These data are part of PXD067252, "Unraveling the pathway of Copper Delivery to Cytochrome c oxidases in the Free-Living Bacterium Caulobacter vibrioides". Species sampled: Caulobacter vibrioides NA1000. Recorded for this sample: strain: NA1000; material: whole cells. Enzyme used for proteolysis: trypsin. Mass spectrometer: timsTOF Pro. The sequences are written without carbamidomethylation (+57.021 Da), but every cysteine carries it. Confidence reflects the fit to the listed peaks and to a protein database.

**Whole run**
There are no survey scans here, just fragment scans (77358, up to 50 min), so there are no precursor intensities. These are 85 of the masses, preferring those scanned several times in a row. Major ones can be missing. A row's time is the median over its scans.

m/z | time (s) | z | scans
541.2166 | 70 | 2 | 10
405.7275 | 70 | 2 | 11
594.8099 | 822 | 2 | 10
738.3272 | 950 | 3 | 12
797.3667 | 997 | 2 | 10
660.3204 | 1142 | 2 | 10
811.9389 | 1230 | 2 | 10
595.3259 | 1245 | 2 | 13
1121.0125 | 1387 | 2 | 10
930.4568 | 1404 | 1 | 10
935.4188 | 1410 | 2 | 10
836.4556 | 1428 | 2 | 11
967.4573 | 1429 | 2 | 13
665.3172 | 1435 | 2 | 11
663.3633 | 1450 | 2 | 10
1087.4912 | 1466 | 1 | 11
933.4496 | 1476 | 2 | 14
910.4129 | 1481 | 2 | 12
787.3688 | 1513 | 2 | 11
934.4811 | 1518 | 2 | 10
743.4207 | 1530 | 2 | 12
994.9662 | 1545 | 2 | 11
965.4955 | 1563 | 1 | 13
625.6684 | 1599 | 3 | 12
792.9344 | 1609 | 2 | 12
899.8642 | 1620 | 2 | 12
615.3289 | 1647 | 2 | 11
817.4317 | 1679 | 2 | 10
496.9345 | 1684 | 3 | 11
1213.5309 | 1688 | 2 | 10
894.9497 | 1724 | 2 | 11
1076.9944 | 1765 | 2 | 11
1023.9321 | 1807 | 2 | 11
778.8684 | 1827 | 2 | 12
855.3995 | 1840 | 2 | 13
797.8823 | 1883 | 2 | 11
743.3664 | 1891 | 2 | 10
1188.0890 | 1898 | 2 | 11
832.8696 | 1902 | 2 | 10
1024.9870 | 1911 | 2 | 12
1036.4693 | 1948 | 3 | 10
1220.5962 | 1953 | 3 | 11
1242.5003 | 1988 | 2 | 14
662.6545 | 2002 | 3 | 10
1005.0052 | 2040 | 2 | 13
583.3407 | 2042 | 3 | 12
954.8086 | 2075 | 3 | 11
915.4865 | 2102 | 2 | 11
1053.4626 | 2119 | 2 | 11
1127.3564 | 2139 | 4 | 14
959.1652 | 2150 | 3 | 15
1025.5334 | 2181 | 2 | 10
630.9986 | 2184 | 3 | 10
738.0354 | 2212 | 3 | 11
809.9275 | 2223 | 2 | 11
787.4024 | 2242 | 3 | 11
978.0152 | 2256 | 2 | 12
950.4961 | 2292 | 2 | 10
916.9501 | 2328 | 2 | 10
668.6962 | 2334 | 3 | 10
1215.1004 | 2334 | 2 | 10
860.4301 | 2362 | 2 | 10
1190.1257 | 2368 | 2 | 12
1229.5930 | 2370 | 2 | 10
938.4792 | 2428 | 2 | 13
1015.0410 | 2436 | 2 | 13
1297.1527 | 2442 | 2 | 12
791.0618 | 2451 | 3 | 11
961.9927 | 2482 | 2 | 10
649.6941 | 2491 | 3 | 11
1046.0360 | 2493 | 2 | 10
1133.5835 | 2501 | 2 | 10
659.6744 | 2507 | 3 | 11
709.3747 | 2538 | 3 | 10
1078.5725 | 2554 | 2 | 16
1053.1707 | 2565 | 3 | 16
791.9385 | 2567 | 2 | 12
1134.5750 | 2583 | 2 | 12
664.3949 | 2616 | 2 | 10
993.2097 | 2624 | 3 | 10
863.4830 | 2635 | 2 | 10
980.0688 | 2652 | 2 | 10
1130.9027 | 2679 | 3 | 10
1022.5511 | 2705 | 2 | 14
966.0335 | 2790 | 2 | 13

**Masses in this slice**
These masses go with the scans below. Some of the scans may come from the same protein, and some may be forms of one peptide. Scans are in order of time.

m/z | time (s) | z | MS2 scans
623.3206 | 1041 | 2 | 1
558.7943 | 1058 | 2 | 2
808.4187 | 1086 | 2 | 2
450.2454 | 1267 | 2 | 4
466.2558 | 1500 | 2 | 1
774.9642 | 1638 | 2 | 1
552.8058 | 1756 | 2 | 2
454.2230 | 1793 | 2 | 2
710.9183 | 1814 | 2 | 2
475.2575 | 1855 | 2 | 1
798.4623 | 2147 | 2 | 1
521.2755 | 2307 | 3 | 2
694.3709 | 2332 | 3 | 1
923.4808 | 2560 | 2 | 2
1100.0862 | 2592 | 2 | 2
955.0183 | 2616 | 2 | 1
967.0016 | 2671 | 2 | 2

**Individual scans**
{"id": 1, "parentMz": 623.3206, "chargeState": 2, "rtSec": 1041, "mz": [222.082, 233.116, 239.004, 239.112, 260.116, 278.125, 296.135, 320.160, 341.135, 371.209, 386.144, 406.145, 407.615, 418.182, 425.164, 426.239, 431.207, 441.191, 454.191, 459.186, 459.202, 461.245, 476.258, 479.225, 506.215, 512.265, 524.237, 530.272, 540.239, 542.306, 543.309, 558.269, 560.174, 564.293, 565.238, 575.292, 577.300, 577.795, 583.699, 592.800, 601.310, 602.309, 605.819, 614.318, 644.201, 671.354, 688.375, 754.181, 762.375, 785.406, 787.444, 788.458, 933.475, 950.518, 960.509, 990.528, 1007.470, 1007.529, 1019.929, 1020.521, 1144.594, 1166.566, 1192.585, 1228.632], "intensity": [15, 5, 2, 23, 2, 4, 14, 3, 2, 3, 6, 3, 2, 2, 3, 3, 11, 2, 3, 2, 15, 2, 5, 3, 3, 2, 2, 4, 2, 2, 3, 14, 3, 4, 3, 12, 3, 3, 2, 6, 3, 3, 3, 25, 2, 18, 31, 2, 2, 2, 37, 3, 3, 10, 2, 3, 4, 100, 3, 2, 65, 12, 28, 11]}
Call: THGYVINQSAR, 0.99
Fragment assignments:
461.245 y(4)
575.292 y(5)
688.375 y(6)
787.444 y(7)
950.518 y(8)
1007.529 y(9)
1144.594 y(10)
239.112 b(2)
296.135 b(3)
459.202 b(4)
558.269 b(5)
671.354 b(6)
785.406 b(7)
933.475 y(8)-NH3
564.293 y(10)-NH3++
278.125 b(3)-H2O
441.191 b(4)-H2O
431.207 a(4)
530.272 a(5)
614.318 precursor-H2O++
320.160 int(GYV)

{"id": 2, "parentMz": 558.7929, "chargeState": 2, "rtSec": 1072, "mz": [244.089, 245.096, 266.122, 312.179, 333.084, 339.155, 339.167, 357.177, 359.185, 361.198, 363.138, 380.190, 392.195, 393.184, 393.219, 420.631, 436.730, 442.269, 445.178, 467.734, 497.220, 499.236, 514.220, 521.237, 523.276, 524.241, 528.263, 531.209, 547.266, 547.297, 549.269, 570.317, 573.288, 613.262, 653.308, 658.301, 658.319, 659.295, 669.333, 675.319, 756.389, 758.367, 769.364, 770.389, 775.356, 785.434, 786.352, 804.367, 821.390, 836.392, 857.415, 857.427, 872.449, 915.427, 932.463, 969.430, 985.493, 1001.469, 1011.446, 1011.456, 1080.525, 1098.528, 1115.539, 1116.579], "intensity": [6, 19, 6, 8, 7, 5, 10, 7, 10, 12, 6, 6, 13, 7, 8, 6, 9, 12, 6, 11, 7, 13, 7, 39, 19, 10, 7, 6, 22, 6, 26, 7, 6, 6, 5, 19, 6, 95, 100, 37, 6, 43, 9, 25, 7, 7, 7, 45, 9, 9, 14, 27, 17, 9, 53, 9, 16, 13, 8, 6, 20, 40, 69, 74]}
Call: ALKEQGEWR, 0.99
Fragment assignments:
361.198 y(2)
547.266 y(4)
675.319 y(5)
804.367 y(6)
932.463 y(7)
523.276 y(8)++
442.269 b(4)
570.317 b(5)
756.389 b(7)
658.301 y(5)-NH3
786.352 y(6)-H2O
915.427 y(7)-NH3
1116.579 precursor
Probably co-isolated: ENLVHENMK (2+), giving b(3) 357.177, y(3) 392.195, y(4) 521.237, b(7) 836.392

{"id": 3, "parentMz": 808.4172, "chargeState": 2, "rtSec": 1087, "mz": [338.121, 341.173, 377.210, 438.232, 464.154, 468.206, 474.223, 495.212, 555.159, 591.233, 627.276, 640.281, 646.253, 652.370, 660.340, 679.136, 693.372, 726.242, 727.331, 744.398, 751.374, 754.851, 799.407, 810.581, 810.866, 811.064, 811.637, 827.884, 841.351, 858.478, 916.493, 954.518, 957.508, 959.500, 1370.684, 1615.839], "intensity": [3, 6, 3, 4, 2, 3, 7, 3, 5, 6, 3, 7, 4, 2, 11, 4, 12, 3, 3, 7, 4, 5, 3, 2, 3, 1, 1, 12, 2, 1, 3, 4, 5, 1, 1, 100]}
Call: none found

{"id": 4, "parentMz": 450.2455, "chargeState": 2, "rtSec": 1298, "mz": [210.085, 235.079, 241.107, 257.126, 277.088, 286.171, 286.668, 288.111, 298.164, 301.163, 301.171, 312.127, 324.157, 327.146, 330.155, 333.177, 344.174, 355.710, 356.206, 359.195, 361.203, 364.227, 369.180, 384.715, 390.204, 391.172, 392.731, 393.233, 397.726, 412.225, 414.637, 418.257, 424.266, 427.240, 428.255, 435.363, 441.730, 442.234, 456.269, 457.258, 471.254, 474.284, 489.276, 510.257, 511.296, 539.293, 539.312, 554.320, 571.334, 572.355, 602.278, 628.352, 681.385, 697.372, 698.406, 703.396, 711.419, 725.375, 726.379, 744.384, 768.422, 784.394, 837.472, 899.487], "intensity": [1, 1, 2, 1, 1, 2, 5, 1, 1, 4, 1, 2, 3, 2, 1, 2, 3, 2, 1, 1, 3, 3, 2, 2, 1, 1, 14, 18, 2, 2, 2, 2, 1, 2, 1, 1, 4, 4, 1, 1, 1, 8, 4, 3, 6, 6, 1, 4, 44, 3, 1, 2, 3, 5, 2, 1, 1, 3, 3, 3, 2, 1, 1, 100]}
Call: DGRPIWR, 0.99
Fragment assignments:
361.203 y(2)
474.284 y(3)
571.334 y(4)
286.171 y(4)++
364.227 y(5)++
392.731 y(6)++
539.293 b(5)
725.375 b(6)
344.174 y(2)-NH3
456.269 y(3)-H2O
457.258 y(3)-NH3
355.710 y(5)-NH3++
312.127 b(3)-NH3
301.163 a(3)
511.296 a(5)
441.730 precursor-NH3++
899.487 precursor
424.266 int(GRPI)

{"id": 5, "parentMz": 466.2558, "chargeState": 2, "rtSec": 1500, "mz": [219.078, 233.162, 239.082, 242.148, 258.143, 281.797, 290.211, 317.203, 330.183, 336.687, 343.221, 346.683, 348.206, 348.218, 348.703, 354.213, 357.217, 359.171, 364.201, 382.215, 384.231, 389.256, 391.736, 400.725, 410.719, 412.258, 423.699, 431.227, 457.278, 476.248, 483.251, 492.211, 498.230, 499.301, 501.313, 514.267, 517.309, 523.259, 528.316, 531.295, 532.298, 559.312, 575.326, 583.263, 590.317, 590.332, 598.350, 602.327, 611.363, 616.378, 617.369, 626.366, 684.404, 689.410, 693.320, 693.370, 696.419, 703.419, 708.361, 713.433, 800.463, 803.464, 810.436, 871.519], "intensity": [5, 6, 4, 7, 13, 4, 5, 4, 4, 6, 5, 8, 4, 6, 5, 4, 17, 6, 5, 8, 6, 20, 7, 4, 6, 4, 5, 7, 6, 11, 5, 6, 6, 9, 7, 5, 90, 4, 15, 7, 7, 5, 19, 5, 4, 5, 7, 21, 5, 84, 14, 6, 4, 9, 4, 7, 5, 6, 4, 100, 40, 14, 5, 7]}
Call: MSPVQTLR, 0.99
Fragment assignments:
389.256 y(3)
517.309 y(4)
616.378 y(5)
713.433 y(6)
357.217 y(6)++
800.463 y(7)
219.078 b(2)
499.301 y(4)-H2O
348.218 y(6)-H2O++
348.703 y(6)-NH3++
391.736 y(7)-H2O++

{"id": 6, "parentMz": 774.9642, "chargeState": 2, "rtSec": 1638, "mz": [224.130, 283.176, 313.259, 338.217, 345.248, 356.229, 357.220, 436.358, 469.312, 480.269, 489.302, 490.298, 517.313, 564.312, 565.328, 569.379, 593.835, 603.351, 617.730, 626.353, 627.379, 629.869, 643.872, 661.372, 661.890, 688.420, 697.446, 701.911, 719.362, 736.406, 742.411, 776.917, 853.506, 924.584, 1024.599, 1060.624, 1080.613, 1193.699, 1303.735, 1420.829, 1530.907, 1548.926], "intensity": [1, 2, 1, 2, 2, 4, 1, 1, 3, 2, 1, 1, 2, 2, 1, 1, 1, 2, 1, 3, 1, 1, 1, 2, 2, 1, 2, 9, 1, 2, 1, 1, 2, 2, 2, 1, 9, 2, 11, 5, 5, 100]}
Call: KVQLGGLVQHGSVVK, 0.99
Fragment assignments:
345.248 y(3)
489.302 y(5)
1080.613 y(11)
1193.699 y(12)
1420.829 y(14)
356.229 b(3)
469.312 b(4)
1060.624 b(10)
1303.735 b(13)
701.911 b(14)++
736.406 y(7)-H2O
338.217 b(3)-H2O
593.835 b(12)-H2O++
1548.926 precursor

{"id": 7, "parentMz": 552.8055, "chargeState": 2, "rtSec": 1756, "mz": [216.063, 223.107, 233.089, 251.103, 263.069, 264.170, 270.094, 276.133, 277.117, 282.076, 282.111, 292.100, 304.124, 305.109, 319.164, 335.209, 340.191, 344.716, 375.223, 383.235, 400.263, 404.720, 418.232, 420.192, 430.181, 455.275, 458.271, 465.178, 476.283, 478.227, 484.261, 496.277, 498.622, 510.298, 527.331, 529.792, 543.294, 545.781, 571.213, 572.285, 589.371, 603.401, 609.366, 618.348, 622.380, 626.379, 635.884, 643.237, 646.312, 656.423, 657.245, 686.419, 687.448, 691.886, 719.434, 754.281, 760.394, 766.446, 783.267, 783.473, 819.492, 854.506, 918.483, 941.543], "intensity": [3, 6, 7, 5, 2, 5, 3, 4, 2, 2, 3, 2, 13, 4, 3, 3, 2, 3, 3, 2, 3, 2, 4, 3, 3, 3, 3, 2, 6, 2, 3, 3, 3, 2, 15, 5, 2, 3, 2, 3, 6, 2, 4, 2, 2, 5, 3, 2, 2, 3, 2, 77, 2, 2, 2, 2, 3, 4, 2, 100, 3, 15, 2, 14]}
Call: YSAPPLTTVR, 0.99
Fragment assignments:
476.283 y(4)
589.371 y(5)
686.419 y(6)
783.473 y(7)
854.506 y(8)
941.543 y(9)
251.103 b(2)
458.271 y(4)-H2O
766.446 y(7)-NH3
383.235 y(7)-H2O++
233.089 b(2)-H2O
223.107 a(2)

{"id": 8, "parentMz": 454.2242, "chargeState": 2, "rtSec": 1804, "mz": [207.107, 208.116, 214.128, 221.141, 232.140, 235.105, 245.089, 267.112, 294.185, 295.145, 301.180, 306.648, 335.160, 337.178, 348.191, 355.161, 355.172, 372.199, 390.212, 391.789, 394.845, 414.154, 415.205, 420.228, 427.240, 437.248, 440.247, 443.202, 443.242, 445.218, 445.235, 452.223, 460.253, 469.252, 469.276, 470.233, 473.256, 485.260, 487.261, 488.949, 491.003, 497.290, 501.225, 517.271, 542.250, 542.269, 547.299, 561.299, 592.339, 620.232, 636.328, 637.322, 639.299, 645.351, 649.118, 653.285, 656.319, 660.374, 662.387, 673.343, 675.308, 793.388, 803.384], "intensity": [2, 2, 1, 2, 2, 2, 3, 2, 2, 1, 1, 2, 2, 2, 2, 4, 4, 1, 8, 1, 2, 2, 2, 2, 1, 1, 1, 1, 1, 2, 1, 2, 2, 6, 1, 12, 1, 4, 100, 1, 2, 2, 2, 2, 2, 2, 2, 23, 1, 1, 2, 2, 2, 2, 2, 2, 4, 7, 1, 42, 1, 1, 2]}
Call: SFWPQSR, 0.95
Fragment assignments:
390.212 y(3)
487.261 y(4)
673.343 y(5)
337.178 y(5)++
235.105 b(2)
372.199 y(3)-H2O
469.252 y(4)-H2O
470.233 y(4)-NH3
656.319 y(5)-NH3
803.384 y(6)-NH3
445.218 precursor-H2O++

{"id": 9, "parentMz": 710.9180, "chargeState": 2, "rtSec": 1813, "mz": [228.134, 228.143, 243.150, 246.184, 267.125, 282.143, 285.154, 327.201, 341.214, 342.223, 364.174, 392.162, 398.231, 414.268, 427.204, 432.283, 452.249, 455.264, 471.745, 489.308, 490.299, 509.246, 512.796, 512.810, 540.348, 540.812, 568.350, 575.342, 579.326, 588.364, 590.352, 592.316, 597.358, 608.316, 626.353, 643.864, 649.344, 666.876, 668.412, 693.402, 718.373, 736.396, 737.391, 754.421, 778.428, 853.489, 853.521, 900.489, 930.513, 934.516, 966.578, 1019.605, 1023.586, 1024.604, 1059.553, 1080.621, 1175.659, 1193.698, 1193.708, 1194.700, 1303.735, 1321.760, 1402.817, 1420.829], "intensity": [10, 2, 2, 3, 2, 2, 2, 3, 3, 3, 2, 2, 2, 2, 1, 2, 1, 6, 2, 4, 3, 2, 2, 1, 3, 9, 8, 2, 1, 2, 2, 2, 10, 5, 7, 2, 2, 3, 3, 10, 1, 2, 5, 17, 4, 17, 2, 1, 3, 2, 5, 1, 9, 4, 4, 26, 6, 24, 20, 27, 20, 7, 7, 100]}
Against scan 6, the neutral mass is about 128.09 Da lighter. Shared peaks include scan 6's y(5), y(11) and y(12). Moved by the same mass: scan 6's b(3) to 228.134 (b(2) here), b(4) to 341.214 (b(3) here), b(13) to 1175.659 (b(12) here).
Call: VQLGGLVQHGSVVK, 0.99
Fragment assignments:
246.184 y(2)
432.283 y(4)
489.308 y(5)
626.353 y(6)
754.421 y(7)
853.489 y(8)
966.578 y(9)
1023.586 y(10)
1080.621 y(11)
540.812 y(11)++
1193.698 y(12)
597.358 y(12)++
1321.760 y(13)
228.134 b(2)
341.214 b(3)
455.264 b(5)
568.350 b(6)
1175.659 b(12)
414.268 y(4)-H2O
736.396 y(7)-H2O
737.391 y(7)-NH3
1303.735 y(13)-H2O
1059.553 b(11)-NH3
579.326 b(12)-H2O++
540.348 a(6)
1420.829 precursor
327.201 int(GGLV)
1194.700 y(12) 13C

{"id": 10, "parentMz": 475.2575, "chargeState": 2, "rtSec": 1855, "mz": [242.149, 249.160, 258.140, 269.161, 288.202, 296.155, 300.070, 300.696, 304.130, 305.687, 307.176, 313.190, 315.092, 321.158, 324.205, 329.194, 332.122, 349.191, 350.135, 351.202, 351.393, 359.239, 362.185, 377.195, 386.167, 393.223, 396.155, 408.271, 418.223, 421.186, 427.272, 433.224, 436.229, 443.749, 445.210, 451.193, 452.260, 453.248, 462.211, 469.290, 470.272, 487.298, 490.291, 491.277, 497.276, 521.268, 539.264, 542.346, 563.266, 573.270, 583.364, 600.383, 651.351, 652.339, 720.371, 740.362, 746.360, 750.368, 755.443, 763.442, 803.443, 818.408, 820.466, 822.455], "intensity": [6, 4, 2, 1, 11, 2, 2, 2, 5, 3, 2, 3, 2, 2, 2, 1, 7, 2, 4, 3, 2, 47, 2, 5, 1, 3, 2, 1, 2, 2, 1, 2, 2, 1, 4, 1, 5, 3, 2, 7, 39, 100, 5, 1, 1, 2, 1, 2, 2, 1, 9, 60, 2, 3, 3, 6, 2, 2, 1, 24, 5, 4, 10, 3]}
Call: EGYLQALR, 0.99
Fragment assignments:
288.202 y(2)
359.239 y(3)
487.298 y(4)
600.383 y(5)
300.696 y(5)++
763.442 y(6)
820.466 y(7)
350.135 b(3)
469.290 y(4)-H2O
470.272 y(4)-NH3
803.443 y(7)-NH3
332.122 b(3)-H2O
445.210 b(4)-H2O
573.270 b(5)-H2O
242.149 int(LQ)

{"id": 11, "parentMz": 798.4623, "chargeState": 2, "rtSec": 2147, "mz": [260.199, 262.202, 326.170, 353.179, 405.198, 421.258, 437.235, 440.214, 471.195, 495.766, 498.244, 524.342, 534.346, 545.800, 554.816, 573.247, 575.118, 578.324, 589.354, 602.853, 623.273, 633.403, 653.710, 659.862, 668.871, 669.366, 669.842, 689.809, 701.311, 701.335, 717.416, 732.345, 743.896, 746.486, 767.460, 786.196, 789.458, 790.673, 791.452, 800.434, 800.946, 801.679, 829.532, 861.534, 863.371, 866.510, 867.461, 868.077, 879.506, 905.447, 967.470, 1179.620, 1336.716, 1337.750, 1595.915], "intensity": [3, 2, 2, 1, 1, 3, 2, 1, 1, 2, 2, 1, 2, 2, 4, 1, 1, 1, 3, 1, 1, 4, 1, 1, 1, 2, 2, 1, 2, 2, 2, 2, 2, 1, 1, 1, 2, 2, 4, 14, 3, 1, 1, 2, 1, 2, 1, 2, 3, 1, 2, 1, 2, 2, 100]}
Call: RPGLVIGADQTLDLK, 0.90
Fragment assignments:
260.199 y(2)
589.354 y(5)
717.416 y(6)
879.506 b(9)
554.816 b(11)++
1336.716 b(13)
668.871 b(13)++
578.324 y(11)-NH3++
495.766 b(10)-NH3++
545.800 b(11)-H2O++
659.862 b(13)-H2O++
789.458 precursor-H2O++
1595.915 precursor
669.366 b(13)++ 13C

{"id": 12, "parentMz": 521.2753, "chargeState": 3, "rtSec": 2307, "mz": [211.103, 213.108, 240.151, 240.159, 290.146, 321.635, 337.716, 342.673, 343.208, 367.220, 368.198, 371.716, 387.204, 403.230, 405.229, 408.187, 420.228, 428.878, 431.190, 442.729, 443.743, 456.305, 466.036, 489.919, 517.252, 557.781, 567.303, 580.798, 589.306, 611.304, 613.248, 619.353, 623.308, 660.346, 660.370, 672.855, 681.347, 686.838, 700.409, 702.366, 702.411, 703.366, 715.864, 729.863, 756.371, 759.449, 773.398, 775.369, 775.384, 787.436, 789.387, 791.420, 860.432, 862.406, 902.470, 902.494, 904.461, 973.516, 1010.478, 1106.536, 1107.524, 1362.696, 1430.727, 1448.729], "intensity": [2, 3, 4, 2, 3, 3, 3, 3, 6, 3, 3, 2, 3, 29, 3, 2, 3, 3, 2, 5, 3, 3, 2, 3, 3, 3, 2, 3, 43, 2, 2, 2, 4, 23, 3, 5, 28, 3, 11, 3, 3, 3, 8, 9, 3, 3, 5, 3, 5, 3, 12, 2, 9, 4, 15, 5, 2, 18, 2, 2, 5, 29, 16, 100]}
Call: LSVRPFSDAWLDR, 0.99
Fragment assignments:
290.146 y(2)
403.230 y(3)
589.306 y(4)
660.346 y(5)
775.369 y(6)
862.406 y(7)
1106.536 y(9)
681.347 y(11)++
1448.729 y(12)
700.409 b(6)
787.436 b(7)
902.470 b(8)
973.516 b(9)
623.308 y(10)-NH3++
1430.727 y(12)-H2O
715.864 y(12)-H2O++
442.729 b(8)-H2O++
759.449 a(7)
343.208 int(SVR)

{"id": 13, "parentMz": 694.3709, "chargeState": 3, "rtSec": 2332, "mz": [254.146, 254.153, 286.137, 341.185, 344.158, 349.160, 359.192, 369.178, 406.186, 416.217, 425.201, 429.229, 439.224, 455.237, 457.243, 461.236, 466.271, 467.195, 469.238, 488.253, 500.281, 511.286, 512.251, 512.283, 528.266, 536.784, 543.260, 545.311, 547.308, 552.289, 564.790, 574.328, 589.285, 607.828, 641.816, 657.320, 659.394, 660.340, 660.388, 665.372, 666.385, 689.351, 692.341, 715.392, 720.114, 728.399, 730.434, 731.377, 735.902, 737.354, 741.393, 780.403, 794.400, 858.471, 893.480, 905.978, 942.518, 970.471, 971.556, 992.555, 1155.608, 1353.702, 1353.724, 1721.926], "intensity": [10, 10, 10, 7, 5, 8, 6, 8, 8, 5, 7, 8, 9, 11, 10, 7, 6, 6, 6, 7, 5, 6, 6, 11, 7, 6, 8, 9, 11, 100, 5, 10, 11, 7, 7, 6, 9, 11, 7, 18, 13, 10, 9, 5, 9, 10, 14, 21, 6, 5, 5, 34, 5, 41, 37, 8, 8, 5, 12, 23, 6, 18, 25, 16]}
Call: GTLSGLAQPTYVLDIPGGHGK, 0.99
Fragment assignments:
455.237 y(5)
552.289 y(6)
665.372 y(7)
780.403 y(8)
893.480 y(9)
992.555 y(10)
1155.608 y(11)
1353.724 y(13)
741.393 y(14)++
359.192 b(4)
416.217 b(5)
728.399 b(8)
254.146 b(3)-H2O
341.185 b(4)-H2O
511.286 b(6)-H2O
349.160 int(PGGH)
406.186 int(PGGHG)
574.328 int(PTYVL)
689.351 int(PTYVLD)

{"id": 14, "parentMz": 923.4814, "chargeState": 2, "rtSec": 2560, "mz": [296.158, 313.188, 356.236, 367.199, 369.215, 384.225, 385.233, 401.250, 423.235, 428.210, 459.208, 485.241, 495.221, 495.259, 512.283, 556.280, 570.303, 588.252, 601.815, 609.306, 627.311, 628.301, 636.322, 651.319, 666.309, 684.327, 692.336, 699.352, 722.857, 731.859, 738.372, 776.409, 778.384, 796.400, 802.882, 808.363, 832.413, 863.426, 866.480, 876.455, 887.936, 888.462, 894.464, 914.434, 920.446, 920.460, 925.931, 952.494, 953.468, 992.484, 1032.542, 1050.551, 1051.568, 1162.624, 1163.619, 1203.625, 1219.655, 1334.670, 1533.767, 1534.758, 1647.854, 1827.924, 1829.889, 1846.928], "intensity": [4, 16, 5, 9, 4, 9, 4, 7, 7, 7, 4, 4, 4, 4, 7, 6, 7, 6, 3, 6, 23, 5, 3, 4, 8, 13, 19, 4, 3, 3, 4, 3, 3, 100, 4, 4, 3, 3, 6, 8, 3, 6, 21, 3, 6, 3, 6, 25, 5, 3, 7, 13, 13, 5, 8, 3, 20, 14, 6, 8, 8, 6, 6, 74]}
Call: AQIAQDGPIGVPEFFTR, 0.99
Fragment assignments:
423.235 y(3)
570.303 y(4)
699.352 y(5)
796.400 y(6)
952.494 y(8)
1162.624 y(10)
1219.655 y(11)
1334.670 y(12)
731.859 y(13)++
1533.767 y(14)
313.188 b(3)
384.225 b(4)
512.283 b(5)
627.311 b(6)
684.327 b(7)
894.464 b(9)
1050.551 b(11)
778.384 y(6)-H2O
601.815 y(11)-NH3++
722.857 y(13)-H2O++
296.158 b(3)-NH3
367.199 b(4)-NH3
495.259 b(5)-NH3
609.306 b(6)-H2O
876.455 b(9)-H2O
1032.542 b(11)-H2O
1534.758 y(14) 13C
Probably co-isolated: IETDEGPLALDPFSEGR (2+), giving b(4) 459.208, b(5) 588.252, y(6) 692.336, y(8) 920.446

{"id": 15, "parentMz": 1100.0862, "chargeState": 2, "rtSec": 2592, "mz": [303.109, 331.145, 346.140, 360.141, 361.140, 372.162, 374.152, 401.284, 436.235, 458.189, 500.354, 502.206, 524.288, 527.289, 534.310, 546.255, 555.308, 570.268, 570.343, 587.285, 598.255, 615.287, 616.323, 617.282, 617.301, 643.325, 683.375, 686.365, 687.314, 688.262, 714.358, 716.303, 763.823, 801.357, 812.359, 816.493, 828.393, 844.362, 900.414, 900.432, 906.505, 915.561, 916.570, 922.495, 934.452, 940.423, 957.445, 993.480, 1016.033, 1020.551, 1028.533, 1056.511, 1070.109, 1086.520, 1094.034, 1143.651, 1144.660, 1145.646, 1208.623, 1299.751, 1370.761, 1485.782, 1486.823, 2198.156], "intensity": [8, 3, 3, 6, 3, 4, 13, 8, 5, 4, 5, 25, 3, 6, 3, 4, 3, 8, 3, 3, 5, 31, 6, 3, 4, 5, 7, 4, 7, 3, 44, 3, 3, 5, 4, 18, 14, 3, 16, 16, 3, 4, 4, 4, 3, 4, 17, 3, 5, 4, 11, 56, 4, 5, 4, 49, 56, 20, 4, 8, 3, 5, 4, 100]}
Call: AACAQIVDAGVPMVSQTVLLR, 0.99
Fragment assignments:
401.284 y(3)
500.354 y(4)
816.493 y(7)
915.561 y(8)
1143.651 y(10)
1299.751 y(12)
1370.761 y(13)
1485.782 y(14)
303.109 b(3)
374.152 b(4)
502.206 b(5)
615.287 b(6)
714.358 b(7)
900.432 b(9)
957.445 b(10)
1056.511 b(11)
1020.551 y(19)-NH3++
598.255 b(6)-NH3
812.359 b(8)-NH3
940.423 b(10)-NH3
686.365 a(7)
916.570 y(8) 13C
1144.660 y(10) 13C

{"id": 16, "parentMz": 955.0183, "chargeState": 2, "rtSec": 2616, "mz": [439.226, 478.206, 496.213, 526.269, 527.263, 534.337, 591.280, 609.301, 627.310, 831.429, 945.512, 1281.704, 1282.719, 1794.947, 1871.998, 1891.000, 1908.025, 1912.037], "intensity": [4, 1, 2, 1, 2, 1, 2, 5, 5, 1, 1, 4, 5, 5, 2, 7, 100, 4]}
Call: no reliable match

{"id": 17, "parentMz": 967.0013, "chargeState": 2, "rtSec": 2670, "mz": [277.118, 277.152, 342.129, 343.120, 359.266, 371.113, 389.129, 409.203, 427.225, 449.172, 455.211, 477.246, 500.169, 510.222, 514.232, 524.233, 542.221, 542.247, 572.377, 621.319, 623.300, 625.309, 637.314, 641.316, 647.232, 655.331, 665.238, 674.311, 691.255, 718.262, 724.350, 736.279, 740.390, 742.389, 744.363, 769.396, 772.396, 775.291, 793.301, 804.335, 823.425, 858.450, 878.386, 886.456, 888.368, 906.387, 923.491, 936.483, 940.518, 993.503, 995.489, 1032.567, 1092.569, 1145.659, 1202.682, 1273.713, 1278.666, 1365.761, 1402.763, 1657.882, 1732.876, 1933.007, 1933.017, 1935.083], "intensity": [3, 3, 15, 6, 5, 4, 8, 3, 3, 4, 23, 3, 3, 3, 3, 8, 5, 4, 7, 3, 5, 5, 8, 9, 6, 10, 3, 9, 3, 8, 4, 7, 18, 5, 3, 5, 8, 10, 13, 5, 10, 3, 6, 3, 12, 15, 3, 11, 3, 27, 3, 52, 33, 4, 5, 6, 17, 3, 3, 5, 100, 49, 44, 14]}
Call: TVPDEISVVGFDDISLAR, 0.90
Fragment assignments:
936.483 y(8)
993.503 y(9)
1092.569 y(10)
1278.666 y(12)
1732.876 y(16)
542.247 b(5)
655.331 b(6)
524.233 b(5)-H2O
637.314 b(6)-H2O
724.350 b(7)-H2O
823.425 b(8)-H2O
1933.007 precursor
342.129 int(PDE)
455.211 int(PDEI)
641.316 int(PDEISV)

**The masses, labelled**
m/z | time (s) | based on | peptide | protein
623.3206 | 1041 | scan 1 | THGYVINQSAR | LacI-family transcriptional regulator SucR (A0A0H3C7J3)
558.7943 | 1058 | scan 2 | ALKEQGEWR | ccmE
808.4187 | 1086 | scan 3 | no label | -
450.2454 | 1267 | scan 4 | DGRPIWR | CC_0002
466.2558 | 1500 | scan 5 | MSPVQTLR | Lysine 2,3-aminomutase (A0A0H3C4I7)
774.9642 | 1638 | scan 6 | KVQLGGLVQHGSVVK | ccmE
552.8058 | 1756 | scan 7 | YSAPPLTTVR | LacI-family transcriptional regulator SucR (A0A0H3C7J3)
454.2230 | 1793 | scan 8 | SFWPQSR | ccmE
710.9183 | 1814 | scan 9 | VQLGGLVQHGSVVK | ccmE
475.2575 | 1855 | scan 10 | EGYLQALR | LacI-family transcriptional regulator SucR (A0A0H3C7J3)
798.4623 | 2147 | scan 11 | RPGLVIGADQTLDLK | CC_0002
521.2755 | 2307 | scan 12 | LSVRPFSDAWLDR | CC_0002
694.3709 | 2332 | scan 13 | GTLSGLAQPTYVLDIPGGHGK | Lysine 2,3-aminomutase (A0A0H3C4I7)
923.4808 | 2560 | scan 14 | AQIAQDGPIGVPEFFTR | Conserved hypothetical cytosolic protein (A0A0H3C5N5)
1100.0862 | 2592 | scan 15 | AACAQIVDAGVPMVSQTVLLR | Lysine 2,3-aminomutase (A0A0H3C4I7)
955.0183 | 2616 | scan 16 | no label | -
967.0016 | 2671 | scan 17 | TVPDEISVVGFDDISLAR | LacI-family transcriptional regulator SucR (A0A0H3C7J3)

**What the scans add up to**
- Scans 1, 7, 10 and 17: 4 peptides of LacI-family transcriptional regulator SucR (CCNA_01195, A0A0H3C7J3). These scans cover residues 53-63, 211-218 and 277-304 of its 341 residues.
- Scans 2, 6, 8 and 9: 4 peptides of Cytochrome c-type biogenesis protein CcmE (ccmE, B8H1L5). These scans cover residues 2-8, 58-72 and 140-148 of its 162 residues.
- Scans 4, 11 and 12: 3 peptides of Nucleoside triphosphate pyrophosphatase (CC_0002, Q9AC58). These scans cover residues 68-82, 118-124 and 131-143 of its 199 residues.
- Scans 5, 13 and 15: 3 peptides of Lysine 2,3-aminomutase (CCNA_00753, A0A0H3C4I7). These scans cover residues 1-8, 224-244 and 298-318 of its 345 residues.